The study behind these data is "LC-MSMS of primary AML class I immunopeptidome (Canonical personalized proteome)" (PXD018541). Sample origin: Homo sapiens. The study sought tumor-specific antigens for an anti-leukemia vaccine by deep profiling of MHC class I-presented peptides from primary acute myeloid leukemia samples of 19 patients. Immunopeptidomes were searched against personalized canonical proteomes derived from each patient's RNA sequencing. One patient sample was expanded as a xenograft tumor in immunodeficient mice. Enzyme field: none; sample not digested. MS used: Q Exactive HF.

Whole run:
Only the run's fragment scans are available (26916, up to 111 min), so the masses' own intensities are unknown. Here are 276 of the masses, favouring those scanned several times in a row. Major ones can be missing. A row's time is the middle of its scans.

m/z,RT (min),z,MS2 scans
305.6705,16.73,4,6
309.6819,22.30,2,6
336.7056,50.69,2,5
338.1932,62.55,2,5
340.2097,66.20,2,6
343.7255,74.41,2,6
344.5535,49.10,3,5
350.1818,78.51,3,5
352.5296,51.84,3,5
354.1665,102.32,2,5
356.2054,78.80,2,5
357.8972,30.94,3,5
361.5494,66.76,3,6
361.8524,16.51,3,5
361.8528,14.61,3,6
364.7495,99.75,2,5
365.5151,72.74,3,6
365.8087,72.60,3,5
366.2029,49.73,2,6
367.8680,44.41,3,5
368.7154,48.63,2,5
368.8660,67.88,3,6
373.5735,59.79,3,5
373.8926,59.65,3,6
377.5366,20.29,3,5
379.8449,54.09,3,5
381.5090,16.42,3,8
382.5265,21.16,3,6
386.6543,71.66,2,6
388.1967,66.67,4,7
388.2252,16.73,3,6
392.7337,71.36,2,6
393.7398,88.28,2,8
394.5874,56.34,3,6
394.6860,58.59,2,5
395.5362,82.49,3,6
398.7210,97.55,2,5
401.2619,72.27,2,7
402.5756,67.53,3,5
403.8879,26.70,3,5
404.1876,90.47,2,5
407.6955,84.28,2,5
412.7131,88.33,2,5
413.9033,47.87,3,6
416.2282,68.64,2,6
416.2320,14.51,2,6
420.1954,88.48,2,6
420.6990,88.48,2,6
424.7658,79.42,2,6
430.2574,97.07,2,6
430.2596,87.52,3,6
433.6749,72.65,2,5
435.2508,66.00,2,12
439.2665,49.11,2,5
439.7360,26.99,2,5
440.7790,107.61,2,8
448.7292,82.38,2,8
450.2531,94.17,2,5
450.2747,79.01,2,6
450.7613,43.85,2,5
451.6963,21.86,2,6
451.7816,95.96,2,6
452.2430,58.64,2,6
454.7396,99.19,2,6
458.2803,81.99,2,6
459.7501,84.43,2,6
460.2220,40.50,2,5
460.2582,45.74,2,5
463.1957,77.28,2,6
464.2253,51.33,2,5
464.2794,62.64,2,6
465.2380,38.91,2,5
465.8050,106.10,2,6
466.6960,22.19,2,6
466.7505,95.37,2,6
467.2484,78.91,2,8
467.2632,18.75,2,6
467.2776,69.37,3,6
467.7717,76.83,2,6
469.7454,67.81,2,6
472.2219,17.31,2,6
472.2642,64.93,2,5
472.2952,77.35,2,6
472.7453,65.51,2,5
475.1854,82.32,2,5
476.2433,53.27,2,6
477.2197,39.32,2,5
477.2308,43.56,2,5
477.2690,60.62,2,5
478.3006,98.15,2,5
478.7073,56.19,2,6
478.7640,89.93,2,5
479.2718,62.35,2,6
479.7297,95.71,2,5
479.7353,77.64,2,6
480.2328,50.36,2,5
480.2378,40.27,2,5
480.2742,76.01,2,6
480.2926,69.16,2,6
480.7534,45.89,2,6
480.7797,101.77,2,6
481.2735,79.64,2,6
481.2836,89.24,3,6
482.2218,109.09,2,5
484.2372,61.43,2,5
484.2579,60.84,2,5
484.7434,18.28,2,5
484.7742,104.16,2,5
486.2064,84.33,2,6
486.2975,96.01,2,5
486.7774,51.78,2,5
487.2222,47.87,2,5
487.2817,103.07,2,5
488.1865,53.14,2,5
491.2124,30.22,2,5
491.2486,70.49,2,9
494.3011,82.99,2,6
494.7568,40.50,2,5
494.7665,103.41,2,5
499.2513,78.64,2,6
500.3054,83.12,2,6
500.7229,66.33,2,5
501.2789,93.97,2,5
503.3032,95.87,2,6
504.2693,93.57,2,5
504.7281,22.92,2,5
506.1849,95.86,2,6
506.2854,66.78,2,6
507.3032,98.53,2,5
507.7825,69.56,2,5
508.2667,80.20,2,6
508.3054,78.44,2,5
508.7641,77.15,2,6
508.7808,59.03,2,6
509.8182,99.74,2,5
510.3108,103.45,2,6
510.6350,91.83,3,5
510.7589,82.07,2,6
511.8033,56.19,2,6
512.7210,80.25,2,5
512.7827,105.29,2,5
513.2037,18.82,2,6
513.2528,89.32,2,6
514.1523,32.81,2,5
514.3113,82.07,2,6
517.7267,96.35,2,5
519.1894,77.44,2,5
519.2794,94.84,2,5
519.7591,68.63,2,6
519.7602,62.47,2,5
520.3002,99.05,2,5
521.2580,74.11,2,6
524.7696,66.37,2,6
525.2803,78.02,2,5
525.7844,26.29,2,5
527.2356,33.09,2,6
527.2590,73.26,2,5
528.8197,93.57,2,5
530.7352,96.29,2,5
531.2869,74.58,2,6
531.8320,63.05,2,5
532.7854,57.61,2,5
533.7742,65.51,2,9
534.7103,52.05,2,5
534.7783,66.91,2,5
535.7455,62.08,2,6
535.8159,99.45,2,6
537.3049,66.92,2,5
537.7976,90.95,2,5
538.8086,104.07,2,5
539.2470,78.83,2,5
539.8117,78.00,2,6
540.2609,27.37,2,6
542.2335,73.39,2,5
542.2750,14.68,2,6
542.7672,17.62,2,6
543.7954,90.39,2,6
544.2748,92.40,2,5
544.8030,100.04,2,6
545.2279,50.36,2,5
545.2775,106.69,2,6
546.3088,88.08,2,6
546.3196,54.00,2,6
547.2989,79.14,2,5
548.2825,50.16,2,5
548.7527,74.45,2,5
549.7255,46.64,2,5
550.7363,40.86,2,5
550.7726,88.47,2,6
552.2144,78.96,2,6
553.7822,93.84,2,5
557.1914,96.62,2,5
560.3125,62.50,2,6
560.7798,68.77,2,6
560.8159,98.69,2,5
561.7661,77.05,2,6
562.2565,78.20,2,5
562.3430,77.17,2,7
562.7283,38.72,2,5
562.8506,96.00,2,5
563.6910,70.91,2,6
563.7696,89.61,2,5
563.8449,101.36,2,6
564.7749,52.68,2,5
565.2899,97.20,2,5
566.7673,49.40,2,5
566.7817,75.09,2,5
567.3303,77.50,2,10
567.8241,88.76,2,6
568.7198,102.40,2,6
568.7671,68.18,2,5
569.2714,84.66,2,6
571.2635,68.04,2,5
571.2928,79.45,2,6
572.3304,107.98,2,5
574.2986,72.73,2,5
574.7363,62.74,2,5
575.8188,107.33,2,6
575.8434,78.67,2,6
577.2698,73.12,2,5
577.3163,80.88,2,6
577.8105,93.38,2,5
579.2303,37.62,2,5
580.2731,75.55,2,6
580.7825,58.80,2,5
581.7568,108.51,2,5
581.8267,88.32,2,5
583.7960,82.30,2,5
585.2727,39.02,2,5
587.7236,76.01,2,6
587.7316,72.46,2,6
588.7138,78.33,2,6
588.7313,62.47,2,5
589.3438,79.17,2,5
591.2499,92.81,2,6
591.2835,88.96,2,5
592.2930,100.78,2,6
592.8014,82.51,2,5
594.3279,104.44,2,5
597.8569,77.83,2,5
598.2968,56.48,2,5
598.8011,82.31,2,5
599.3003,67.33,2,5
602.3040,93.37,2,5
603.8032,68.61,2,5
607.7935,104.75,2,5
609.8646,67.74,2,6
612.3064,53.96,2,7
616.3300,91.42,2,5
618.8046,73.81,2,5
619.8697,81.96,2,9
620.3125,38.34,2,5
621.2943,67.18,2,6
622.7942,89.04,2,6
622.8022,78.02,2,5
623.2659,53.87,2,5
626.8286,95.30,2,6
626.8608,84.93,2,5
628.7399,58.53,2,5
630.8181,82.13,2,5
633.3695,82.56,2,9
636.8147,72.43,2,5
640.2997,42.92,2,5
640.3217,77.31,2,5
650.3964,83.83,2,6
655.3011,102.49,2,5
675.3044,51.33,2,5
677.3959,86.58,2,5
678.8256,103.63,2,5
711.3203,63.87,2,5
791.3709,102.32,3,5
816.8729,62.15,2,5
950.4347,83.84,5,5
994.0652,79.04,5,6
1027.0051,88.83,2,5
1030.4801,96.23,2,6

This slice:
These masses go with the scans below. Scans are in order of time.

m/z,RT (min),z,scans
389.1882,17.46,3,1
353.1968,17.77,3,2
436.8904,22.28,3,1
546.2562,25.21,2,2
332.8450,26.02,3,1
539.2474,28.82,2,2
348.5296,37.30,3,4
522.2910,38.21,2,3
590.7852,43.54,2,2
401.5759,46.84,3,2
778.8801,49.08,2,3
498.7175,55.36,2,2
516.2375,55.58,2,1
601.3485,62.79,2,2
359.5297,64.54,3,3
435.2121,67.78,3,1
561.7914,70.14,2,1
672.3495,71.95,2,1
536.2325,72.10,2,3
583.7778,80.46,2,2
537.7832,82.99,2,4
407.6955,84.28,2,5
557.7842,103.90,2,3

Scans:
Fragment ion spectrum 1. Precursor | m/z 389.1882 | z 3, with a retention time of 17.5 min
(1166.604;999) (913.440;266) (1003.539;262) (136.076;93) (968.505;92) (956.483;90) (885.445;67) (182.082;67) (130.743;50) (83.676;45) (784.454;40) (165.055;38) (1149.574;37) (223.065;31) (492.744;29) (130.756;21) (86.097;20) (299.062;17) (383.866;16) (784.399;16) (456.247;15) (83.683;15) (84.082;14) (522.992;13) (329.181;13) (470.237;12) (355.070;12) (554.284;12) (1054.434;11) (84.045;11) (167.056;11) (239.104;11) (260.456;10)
Ions assigned: y1 +Y 182.08 | b6 784.40 | b7 +E 913.44 | b8++ +A 492.74 | a7 885.45 | imm(E-H2O) 84.05 | imm(Y) 136.08
Candidate peptides:
- RRHYNGEAY 90%

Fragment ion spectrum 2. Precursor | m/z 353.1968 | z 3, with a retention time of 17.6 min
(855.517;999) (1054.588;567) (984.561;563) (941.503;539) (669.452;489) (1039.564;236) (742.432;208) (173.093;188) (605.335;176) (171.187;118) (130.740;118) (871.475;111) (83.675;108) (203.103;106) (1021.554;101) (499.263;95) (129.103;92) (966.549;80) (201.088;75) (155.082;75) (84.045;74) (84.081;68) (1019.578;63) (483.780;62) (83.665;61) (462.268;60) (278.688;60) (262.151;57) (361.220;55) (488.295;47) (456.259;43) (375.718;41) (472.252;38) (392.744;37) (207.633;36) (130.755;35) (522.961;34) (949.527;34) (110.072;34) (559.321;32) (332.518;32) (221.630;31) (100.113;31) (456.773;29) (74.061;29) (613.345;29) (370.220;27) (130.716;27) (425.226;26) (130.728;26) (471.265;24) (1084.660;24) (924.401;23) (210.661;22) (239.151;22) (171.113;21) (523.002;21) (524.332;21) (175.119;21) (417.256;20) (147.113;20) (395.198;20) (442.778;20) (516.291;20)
Ions assigned: y1 +R 175.12 | y2 +S 262.15 | y3 +V 361.22 | y4 +T 462.27 | y5 +P 559.32 | b3 +VRN 370.22 | b4 +E 499.26 | b2-NH3 239.15 | a4 471.27 | imm(T) 74.06 | imm(E-H2O) 84.05
Candidate peptides:
- VRNEPTVSR 90%

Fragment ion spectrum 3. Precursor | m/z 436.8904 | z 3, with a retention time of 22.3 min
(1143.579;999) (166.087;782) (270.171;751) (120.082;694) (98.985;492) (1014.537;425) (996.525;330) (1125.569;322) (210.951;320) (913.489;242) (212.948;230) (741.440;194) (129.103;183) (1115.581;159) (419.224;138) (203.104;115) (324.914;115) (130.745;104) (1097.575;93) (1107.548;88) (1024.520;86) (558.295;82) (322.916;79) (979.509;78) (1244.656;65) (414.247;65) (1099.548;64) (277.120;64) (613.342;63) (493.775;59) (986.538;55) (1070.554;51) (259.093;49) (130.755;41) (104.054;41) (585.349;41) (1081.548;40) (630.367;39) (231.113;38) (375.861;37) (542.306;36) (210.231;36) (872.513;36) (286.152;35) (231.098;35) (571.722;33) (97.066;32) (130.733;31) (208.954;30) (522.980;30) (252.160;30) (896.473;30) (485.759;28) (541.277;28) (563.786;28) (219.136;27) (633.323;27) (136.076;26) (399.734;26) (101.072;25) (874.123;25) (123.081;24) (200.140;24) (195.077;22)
Ions assigned: y1 +F 166.09 | b2 +RE 286.15 | b3 +K 414.25 | b4 +Q 542.31 | b5 +A 613.34 | b6 +K 741.44 | b7++ +G 399.73 | b8 +D 913.49 | b9 +T 1014.54 | b10 +E 1143.58 | y2-H2O 277.12 | b9-H2O 996.53 | b10-H2O 1125.57 | a5 585.35 | a9 986.54 | a10 1115.58 | int(AK) 200.14 | int(TE-CO) 203.10 | int(TE) 231.10 | imm(Q) 101.07 | imm(F) 120.08
Candidate peptides:
- REKQAKGDTEF 99%

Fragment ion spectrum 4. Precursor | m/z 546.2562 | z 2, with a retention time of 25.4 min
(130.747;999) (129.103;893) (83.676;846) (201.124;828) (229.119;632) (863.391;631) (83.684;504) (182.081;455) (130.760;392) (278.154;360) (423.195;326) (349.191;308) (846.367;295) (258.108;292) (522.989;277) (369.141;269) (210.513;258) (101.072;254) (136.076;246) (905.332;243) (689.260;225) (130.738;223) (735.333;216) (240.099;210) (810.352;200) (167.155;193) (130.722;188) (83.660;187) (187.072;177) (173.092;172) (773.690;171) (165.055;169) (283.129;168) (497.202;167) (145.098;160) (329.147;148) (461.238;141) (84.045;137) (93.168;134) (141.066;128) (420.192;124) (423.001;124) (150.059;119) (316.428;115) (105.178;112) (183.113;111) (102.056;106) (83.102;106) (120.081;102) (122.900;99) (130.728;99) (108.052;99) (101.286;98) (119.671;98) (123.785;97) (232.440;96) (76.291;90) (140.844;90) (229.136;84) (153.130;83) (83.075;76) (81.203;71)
Ions assigned: y1 +M 150.06 | y2 +K 278.15 | y3 +A 349.19 | y6 +EQE 735.33 | y7 +Q 863.39 | b2 +VE 229.12 | y7-NH3 846.37 | y7-H2O++ 423.20 | a2 201.12 | int(QEA) 329.15 | imm(E-H2O) 84.05 | imm(Q) 101.07 | imm(E) 102.06
Candidate peptides:
- VEQEQEAKM 98%

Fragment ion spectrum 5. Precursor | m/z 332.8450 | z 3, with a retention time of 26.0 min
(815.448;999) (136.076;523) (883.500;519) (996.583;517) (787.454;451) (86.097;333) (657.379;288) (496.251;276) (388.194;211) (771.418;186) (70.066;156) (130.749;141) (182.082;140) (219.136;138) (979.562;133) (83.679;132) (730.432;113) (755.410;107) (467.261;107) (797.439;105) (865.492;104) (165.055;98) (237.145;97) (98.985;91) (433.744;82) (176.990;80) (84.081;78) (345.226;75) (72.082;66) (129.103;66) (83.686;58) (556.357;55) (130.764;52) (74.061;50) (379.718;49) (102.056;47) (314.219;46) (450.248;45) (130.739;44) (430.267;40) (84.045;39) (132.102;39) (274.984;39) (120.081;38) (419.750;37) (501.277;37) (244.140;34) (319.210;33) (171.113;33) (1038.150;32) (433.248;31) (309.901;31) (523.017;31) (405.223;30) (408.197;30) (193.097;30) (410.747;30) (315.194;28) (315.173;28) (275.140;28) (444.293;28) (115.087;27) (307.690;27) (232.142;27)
Ions assigned: y1 +Y 182.08 | y4 +RTG 496.25 | b2 +SR 244.14 | b4 +SG 388.19 | b5 +I 501.28 | b6 +R 657.38 | b7++ +T 379.72 | b8 +G 815.45 | b8-H2O 797.44 | a8 787.45 | imm(T) 74.06 | imm(L/I) 86.10 | imm(Y) 136.08
Candidate peptides:
- SRSGIRTGY 99%

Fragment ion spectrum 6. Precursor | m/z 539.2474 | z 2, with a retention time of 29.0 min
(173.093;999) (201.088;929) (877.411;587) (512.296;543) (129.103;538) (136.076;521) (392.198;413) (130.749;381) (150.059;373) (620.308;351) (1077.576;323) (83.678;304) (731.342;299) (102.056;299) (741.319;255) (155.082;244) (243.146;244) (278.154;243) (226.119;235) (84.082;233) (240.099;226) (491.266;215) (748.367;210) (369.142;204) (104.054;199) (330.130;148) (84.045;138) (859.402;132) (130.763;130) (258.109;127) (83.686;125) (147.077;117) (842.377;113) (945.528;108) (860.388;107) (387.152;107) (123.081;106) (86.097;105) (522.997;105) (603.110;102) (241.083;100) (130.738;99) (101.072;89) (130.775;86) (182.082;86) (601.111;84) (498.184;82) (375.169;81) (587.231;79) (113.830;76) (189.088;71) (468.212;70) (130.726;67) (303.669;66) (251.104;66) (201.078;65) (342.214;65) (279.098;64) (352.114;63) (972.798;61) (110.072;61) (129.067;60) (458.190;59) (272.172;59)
Ions assigned: y1 +M 150.06 | y2 +K 278.15 | y3 +N 392.20 | y4 +V 491.27 | y5 +E 620.31 | y6 +Q 748.37 | y7 +E 877.41 | b2 +AE 201.09 | b3 +E 330.13 | b4 +Q 458.19 | b5 +E 587.23 | y3-NH3 375.17 | y6-NH3 731.34 | y7-H2O 859.40 | y7-NH3 860.39 | a2 173.09 | int(EQ-H2O) 240.10 | int(NK) 243.15 | int(EQ) 258.11 | int(VNK) 342.21 | int(EEQ-H2O) 369.14 | int(EEQ) 387.15 | imm(E-H2O) 84.05 | imm(K-NH3) 84.08 | imm(Q) 101.07 | imm(E) 102.06 | imm(M) 104.05
Candidate peptides:
- AEEQEVNKM 99%

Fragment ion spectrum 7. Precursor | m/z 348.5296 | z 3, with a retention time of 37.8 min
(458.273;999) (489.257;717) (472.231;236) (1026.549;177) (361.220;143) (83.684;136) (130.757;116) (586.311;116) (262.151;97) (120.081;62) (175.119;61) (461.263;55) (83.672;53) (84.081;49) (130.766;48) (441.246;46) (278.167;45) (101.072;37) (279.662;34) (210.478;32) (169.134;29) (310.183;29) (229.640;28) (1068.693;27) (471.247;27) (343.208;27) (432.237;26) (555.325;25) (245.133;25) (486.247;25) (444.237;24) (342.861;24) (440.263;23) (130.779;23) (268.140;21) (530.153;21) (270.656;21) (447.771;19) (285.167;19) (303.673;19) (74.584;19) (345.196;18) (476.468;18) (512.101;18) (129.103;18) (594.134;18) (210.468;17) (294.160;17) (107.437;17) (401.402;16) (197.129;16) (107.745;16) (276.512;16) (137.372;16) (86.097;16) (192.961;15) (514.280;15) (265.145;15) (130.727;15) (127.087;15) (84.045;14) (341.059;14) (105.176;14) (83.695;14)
Ions assigned: y1 +R 175.12 | y2 +S 262.15 | y3 +V 361.22 | y4 +P 458.27 | y4++ 229.64 | y5 +P 555.33 | y5++ 278.17 | b2 +QR 285.17 | b3 +F 432.24 | b4 +G 489.26 | b4++ 245.13 | b5 +P 586.31 | y3-H2O 343.21 | y4-H2O 440.26 | y4-NH3 441.25 | b2-NH3 268.14 | b4-H2O 471.25 | b4-NH3 472.23 | a1 101.07 | a4 461.26 | int(PV-CO) 169.13 | int(PV) 197.13 | imm(Q-NH3) 84.05 | imm(F) 120.08
Candidate peptides:
- QRFGPPVSR 99%

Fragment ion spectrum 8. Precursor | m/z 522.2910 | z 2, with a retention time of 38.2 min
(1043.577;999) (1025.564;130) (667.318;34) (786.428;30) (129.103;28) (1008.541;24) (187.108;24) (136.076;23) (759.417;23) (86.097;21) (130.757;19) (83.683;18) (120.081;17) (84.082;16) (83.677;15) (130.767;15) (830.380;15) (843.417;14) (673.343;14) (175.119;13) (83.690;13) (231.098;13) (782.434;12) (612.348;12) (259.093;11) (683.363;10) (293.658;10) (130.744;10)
Ions assigned: y1 +R 175.12 | y6 612.35 | y7 +F 759.42 | b5++ 293.66 | b6 +P 683.36 | b7 +V 782.43 | parent 1043.58 | imm(F) 120.08
Candidate peptides:
- QRFGPPVSR 90%

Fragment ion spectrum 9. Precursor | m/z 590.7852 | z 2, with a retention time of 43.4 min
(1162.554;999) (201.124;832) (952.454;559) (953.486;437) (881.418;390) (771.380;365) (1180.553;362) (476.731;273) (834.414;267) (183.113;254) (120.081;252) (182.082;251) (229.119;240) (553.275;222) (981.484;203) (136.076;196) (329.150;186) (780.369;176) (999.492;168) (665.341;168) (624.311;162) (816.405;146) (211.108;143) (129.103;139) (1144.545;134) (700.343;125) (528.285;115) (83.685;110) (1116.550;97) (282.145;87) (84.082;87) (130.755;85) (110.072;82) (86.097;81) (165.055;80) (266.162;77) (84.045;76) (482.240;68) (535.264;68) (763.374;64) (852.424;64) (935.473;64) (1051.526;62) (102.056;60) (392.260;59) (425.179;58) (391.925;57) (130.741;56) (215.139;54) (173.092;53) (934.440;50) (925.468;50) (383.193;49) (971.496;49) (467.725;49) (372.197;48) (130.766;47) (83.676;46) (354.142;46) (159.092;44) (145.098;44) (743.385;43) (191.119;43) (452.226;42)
Ions assigned: y1 +Y 182.08 | y2 +F 329.15 | y4 +KA 528.29 | y5 +H 665.34 | y6 +D 780.37 | y7 +T 881.42 | y8 +A 952.45 | y8++ 476.73 | y9 +V 1051.53 | b2 +EV 229.12 | b8 852.42 | b9 +F 999.49 | y8-H2O 934.44 | y8-H2O++ 467.73 | b2-H2O 211.11 | b3-H2O 282.15 | b4-H2O 383.19 | b7-H2O 763.37 | b8-H2O 834.41 | b9-H2O 981.48 | a1 102.06 | a2 201.12 | a9 971.50 | int(AT-CO) 145.10 | int(AT) 173.09 | int(HK) 266.16 | int(TDH) 354.14 | int(ATDH) 425.18 | int(DHKA) 452.23 | int(TDHK) 482.24 | imm(E-H2O) 84.05 | imm(K-NH3) 84.08 | imm(H) 110.07 | imm(F) 120.08 | imm(Y) 136.08
Candidate peptides:
- EVATDHKAFY 99%

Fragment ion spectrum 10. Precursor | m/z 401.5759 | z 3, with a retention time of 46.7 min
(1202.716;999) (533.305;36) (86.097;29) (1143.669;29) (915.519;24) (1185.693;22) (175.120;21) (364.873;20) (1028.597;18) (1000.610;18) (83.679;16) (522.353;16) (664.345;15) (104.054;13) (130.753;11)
Ions assigned: y1 +R 175.12 | y5 533.31 | y6 +M 664.35 | b8 915.52 | b9 +L 1028.60 | b4-NH3 522.35 | a9 1000.61 | parent 1202.72 | imm(L/I) 86.10 | imm(M) 104.05
Candidate peptides:
- RRILMGSTLR 90%

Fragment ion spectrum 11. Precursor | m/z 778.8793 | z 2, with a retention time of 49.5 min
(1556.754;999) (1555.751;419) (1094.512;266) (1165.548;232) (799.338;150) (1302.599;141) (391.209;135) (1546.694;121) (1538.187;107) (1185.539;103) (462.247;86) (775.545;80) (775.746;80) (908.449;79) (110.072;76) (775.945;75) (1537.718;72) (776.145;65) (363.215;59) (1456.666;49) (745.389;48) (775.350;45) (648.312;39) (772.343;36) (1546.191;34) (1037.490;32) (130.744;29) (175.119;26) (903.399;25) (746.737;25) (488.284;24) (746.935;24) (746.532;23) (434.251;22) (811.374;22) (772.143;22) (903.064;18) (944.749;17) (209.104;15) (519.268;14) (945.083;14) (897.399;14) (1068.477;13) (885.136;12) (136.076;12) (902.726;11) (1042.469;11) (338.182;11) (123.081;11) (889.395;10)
Ions assigned: no ion series assigned
Candidate peptides: unknown

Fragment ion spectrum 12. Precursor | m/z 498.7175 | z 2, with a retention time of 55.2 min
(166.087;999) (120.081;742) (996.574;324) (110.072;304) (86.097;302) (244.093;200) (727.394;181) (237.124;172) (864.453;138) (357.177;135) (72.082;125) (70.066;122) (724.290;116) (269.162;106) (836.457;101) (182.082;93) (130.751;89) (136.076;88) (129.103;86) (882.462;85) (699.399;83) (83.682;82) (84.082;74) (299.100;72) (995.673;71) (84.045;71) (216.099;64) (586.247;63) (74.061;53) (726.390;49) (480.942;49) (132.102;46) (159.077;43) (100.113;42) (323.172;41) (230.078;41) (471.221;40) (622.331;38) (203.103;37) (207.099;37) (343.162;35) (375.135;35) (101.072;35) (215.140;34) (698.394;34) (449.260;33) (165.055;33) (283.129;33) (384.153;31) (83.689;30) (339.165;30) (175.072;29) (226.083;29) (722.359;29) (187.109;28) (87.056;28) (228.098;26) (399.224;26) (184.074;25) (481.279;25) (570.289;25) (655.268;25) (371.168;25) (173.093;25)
Ions assigned: y1 +F 166.09 | y2 +A 237.12 | b2 +NE 244.09 | b3 +I 357.18 | b4 +N 471.22 | b5 +D 586.25 | b2-H2O 226.08 | b3-H2O 339.17 | b6-H2O 655.27 | a1 87.06 | a2 216.10 | int(SA) 159.08 | int(SS) 175.07 | int(ND) 230.08 | int(IND) 343.16 | imm(E-H2O) 84.05 | imm(L/I) 86.10 | imm(F) 120.08
Candidate peptides:
- NEINDSSAF 99%

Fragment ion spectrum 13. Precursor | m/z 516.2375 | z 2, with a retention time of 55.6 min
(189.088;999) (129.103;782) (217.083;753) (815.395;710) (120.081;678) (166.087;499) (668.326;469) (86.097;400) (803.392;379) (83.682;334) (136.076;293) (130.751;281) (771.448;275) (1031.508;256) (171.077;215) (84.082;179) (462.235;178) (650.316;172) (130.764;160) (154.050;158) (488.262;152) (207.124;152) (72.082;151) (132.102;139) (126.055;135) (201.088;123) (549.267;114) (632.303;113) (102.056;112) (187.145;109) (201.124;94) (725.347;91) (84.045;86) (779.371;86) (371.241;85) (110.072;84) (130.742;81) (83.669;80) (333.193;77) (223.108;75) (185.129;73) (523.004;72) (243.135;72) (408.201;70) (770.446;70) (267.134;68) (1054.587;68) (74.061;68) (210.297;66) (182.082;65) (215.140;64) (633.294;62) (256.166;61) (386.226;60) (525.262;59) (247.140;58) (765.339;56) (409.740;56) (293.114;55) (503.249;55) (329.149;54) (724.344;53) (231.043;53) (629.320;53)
Ions assigned: y1 +F 166.09 | y2 +T 267.13 | y6 668.33 | y7 +F 815.40 | y7++ 408.20 | b2 +SE 217.08 | b5 +FGK 549.27 | b7 +ES 765.34 | y6-H2O 650.32 | a2 189.09 | int(FGK) 333.19 | int(EFGK) 462.24 | imm(T) 74.06 | imm(E-H2O) 84.05 | imm(K-NH3) 84.08 | imm(E) 102.06 | imm(F) 120.08
Candidate peptides:
- SEFGKESTF 98%

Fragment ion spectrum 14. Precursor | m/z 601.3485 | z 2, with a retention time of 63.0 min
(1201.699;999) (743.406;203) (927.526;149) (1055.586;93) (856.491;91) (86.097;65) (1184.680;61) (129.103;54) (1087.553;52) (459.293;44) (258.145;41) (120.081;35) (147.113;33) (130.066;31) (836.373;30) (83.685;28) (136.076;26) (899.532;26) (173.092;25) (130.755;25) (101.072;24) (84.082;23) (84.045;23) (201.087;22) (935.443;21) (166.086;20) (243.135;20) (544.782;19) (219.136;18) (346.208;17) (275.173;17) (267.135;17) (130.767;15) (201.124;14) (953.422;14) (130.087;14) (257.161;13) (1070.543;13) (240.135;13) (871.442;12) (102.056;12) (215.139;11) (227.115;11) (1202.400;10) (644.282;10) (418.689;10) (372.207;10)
Ions assigned: y1 +K 147.11 | y2 +Q 275.17 | y3 +A 346.21 | y4 +I 459.29 | b7 743.41 | b7++ 372.21 | b8 +I 856.49 | b9 +A 927.53 | b10 +Q 1055.59 | y1-H2O 129.10 | y1-NH3 130.09 | y2-H2O 257.16 | y2-NH3 258.15 | b2-NH3 227.12 | a9 899.53 | parent 1201.70 | imm(Q-NH3) 84.05 | imm(K-NH3) 84.08 | imm(L/I) 86.10 | imm(Q) 101.07
Candidate peptides:
- SRISLADIAQK 90%

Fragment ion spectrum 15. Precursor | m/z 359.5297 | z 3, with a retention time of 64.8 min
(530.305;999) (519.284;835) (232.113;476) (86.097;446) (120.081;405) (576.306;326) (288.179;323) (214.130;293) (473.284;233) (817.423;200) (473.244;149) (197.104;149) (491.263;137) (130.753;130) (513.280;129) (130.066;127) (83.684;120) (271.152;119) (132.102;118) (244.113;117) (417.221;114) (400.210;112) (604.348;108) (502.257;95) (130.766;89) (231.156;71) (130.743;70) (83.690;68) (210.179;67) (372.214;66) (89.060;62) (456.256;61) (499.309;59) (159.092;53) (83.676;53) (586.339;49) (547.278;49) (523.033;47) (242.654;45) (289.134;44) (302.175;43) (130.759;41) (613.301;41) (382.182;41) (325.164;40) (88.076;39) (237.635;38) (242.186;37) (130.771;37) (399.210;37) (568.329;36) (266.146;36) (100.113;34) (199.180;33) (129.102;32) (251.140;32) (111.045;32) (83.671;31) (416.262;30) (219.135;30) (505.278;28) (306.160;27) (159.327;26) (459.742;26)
Ions assigned: y1 +I 132.10 | y3 +RQ 416.26 | y4 +G 473.28 | y5 +G 530.31 | b2 +GR 214.13 | b3 +W 400.21 | b4 +F 547.28 | b7 +GGR 817.42 | b8++ +Q 473.24 | y4-NH3 456.26 | y5-NH3 513.28 | b2-NH3 197.10 | a3 372.21 | a4 519.28 | int(GGR) 271.15 | int(GGRQ) 399.21 | imm(L/I) 86.10 | imm(F) 120.08 | imm(W) 159.09
Candidate peptides:
- GRWFGGRQI 99%

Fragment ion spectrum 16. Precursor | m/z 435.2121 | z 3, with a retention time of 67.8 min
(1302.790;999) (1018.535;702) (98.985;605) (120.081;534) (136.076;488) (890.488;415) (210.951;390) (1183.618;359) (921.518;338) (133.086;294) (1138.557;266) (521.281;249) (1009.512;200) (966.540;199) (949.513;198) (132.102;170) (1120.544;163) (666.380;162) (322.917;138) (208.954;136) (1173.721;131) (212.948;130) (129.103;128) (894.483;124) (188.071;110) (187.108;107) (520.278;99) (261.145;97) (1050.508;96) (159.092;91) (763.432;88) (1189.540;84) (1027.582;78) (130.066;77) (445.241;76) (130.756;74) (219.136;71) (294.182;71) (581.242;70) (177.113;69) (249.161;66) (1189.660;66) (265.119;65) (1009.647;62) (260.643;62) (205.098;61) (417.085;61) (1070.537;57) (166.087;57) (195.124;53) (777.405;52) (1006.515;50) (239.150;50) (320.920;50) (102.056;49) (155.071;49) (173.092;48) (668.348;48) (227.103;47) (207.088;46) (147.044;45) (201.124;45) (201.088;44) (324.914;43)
Ions assigned: no ion series assigned
Candidate peptides: unidentified

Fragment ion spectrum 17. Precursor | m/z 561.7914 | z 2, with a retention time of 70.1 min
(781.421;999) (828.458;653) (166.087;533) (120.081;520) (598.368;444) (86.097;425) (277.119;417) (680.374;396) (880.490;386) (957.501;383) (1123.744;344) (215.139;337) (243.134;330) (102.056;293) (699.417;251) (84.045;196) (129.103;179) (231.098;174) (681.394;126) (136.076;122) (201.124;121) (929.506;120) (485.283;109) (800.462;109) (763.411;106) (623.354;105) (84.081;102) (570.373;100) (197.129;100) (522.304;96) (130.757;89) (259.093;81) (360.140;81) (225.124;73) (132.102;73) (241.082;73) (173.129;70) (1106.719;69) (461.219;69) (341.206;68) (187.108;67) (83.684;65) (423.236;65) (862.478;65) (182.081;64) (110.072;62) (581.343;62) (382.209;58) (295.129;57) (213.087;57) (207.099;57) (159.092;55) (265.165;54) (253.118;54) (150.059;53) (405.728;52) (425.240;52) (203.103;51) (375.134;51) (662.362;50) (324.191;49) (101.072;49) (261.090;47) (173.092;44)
Ions assigned: y1 +F 166.09 | y2 +E 295.13 | b4 485.28 | b5 +I 598.37 | b6 +T 699.42 | b7 +E 828.46 | b8 +E 957.50 | y2-H2O 277.12 | b5-NH3 581.34 | b6-H2O++ 341.21 | b7-H2O++ 405.73 | a1 101.07 | a5 570.37 | a7 800.46 | a8 929.51 | int(TEE) 360.14 | imm(E-H2O) 84.05 | imm(L/I) 86.10 | imm(E) 102.06 | imm(F) 120.08
Candidate peptides:
- QRTVITEEF 99%
Apparently also in the isolation window: ELVTGTVRTF, charge 2, m/z 561.81; its peaks: b2 243.13 | y3 423.24 | y4 522.30 | y5 623.35 | y6 680.37 | y7 781.42 | y8 880.49

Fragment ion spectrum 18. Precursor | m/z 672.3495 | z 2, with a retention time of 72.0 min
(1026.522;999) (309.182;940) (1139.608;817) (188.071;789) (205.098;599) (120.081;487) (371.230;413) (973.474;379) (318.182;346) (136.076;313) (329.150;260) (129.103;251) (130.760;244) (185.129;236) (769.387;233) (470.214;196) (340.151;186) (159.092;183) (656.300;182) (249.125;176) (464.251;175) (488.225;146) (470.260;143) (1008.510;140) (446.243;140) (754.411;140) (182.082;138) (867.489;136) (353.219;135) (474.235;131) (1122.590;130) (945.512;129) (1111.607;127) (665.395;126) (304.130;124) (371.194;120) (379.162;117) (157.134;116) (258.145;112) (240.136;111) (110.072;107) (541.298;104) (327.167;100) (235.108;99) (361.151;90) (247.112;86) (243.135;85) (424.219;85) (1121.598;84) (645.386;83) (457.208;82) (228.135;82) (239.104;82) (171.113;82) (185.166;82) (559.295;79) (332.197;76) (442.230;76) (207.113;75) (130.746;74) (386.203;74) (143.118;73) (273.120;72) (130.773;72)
Ions assigned: y1 +W 205.10 | y2 +L 318.18 | y3 +Q 446.24 | y9 973.47 | b2 +KE 258.15 | b3 +L 371.23 | b7 754.41 | b10 +SGQ 1026.52 | b11 +L 1139.61 | b2-H2O 240.14 | b3-H2O 353.22 | b10-H2O 1008.51 | b11-H2O 1121.60 | b11-NH3 1122.59 | a11 1111.61 | int(SGQ) 273.12 | int(SGQL) 386.20 | imm(W) 159.09
Candidate peptides:
- KELPQGTSGQLW 99%

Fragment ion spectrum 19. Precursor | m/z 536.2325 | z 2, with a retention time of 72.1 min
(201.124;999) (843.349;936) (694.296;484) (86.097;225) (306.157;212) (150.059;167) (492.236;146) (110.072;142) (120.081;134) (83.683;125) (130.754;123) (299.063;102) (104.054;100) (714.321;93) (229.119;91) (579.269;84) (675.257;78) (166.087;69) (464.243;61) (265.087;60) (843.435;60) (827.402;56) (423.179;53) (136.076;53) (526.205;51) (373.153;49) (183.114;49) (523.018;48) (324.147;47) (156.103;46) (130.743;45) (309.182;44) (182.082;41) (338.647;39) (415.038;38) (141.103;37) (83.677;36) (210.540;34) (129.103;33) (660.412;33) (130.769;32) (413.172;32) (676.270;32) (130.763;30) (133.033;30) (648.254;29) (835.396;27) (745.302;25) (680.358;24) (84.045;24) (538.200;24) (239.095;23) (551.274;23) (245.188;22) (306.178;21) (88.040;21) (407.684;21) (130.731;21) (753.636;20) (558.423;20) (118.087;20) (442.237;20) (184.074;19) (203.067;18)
Ions assigned: y1 +M 150.06 | y2 +D 265.09 | y4 +WS 538.20 | y5 +H 675.26 | y7 +PA 843.35 | b2 +DI 229.12 | y7-H2O++ 413.17 | a1 88.04 | a2 201.12 | int(SD) 203.07 | int(PAH) 306.16 | int(HW) 324.15 | int(PAHW) 492.24 | int(HWSD) 526.21 | int(PAHWS) 579.27 | int(PAHWSD) 694.30 | imm(L/I) 86.10 | imm(M) 104.05 | imm(H) 110.07
Candidate peptides:
- DIPAHWSDM 99%

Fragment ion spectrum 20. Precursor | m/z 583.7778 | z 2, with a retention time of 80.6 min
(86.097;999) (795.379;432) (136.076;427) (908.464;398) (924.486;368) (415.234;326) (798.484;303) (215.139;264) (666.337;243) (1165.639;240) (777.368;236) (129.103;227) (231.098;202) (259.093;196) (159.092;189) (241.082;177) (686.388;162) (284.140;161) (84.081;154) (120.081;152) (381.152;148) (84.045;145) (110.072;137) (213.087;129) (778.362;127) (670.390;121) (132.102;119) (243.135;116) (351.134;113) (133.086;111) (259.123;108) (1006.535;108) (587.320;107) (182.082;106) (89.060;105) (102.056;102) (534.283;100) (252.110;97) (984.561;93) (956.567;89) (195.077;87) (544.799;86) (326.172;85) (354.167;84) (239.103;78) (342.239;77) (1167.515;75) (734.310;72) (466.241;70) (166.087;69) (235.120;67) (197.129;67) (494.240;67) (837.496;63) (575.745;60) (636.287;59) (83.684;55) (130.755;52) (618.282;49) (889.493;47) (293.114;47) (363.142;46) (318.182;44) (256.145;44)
Ions assigned: y1 +L 132.10 | y2 +W 318.18 | y3 +P 415.23 | y5 +NH 666.34 | y6 +E 795.38 | y7 +I 908.46 | b2 +EE 259.09 | y4-H2O 534.28 | y6-H2O 777.37 | b2-H2O 241.08 | b3-H2O 354.17 | b6-H2O 734.31 | a1 102.06 | a2 231.10 | int(EI-CO) 215.14 | int(HP) 235.12 | int(EI) 243.14 | int(NH) 252.11 | int(PW-CO) 256.15 | int(PW) 284.14 | int(ENH-H2O) 363.14 | int(ENH) 381.15 | int(IENH) 494.24 | imm(E-H2O) 84.05 | imm(L/I) 86.10 | imm(H) 110.07 | imm(W) 159.09
Candidate peptides:
- EEIENHPWL 99%

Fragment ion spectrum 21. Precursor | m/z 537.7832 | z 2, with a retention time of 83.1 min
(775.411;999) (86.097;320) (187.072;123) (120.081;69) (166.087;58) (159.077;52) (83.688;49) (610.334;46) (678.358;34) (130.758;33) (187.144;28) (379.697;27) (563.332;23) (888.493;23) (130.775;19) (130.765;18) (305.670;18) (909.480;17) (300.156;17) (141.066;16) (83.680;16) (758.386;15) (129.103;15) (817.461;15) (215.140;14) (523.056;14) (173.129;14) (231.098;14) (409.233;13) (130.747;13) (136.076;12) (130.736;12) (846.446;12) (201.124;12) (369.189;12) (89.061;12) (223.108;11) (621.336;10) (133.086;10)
Ions assigned: y1 +F 166.09 | y4 +RLQ 563.33 | y5 +D 678.36 | y6 +P 775.41 | y7 +I 888.49 | b2 +GE 187.07 | b3 +I 300.16 | b8 909.48 | y6-NH3 758.39 | y6-NH3++ 379.70 | a2 159.08 | int(PDR) 369.19 | int(PDRLQ) 610.33 | imm(L/I) 86.10 | imm(F) 120.08
Candidate peptides:
- GEIPDRLQF 99%

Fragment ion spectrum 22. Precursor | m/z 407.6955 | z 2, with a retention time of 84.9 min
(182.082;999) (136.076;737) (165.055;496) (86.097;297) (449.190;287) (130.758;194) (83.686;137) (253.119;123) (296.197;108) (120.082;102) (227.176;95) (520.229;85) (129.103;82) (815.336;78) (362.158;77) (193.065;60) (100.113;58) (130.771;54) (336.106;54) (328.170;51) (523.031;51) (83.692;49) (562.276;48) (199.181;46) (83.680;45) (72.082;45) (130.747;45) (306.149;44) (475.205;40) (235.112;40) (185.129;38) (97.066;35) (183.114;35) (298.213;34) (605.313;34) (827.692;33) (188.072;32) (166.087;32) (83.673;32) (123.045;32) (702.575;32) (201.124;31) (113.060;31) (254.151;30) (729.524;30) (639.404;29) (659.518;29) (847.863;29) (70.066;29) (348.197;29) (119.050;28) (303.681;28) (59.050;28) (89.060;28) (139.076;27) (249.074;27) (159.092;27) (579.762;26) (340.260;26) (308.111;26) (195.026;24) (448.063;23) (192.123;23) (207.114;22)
Ions assigned: no ion series assigned
Candidate peptides: unidentified

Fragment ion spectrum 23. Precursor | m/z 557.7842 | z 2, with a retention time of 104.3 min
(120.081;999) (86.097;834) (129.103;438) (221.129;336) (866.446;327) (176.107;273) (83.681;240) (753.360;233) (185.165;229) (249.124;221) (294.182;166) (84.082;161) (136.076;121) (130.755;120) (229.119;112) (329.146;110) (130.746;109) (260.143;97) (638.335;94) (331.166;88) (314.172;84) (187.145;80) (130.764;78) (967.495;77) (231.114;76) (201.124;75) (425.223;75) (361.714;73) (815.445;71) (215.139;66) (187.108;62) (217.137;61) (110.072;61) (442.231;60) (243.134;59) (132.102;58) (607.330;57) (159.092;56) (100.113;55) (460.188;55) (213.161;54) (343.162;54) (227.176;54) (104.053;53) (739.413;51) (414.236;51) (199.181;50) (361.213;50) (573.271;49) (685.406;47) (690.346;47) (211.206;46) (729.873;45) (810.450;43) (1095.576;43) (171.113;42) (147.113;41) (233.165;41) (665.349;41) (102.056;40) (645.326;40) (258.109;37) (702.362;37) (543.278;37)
Ions assigned: y2 +KF 294.18 | y3 +M 425.22 | y5 +NV 638.34 | y6 +D 753.36 | y7 +I 866.45 | y8 +T 967.50 | b2 +FT 249.12 | b6 690.35 | b2-H2O 231.11 | b5-H2O 573.27 | a2 221.13 | int(TI-CO) 187.15 | int(ID-CO) 201.12 | int(TI) 215.14 | int(ID) 229.12 | int(MK) 260.14 | int(DNV) 329.15 | int(IDN) 343.16 | int(IDNV) 442.23 | int(DNVM) 460.19 | imm(K-NH3) 84.08 | imm(L/I) 86.10 | imm(M) 104.05 | imm(F) 120.08
Candidate peptides:
- FTIDNVMKF 99%

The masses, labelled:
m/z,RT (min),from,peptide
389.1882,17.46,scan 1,RRHYNGEAY
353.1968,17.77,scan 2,VRNEPTVSR
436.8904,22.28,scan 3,REKQAKGDTEF
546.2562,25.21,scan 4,VEQEQEAKM
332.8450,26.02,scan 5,SRSGIRTGY
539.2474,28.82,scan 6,AEEQEVNKM
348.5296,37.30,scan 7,QRFGPPVSR
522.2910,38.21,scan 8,QRFGPPVSR
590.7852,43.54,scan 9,EVATDHKAFY
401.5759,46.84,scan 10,RRILMGSTLR
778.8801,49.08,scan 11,unlabelled
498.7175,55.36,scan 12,NEINDSSAF
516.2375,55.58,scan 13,SEFGKESTF
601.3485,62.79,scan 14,SRISLADIAQK
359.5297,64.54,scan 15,GRWFGGRQI
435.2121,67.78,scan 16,unlabelled
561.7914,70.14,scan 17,QRTVITEEF
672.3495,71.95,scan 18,KELPQGTSGQLW
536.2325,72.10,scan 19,DIPAHWSDM
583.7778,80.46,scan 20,EEIENHPWL
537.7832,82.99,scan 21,GEIPDRLQF
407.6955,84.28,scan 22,unlabelled
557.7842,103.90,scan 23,FTIDNVMKF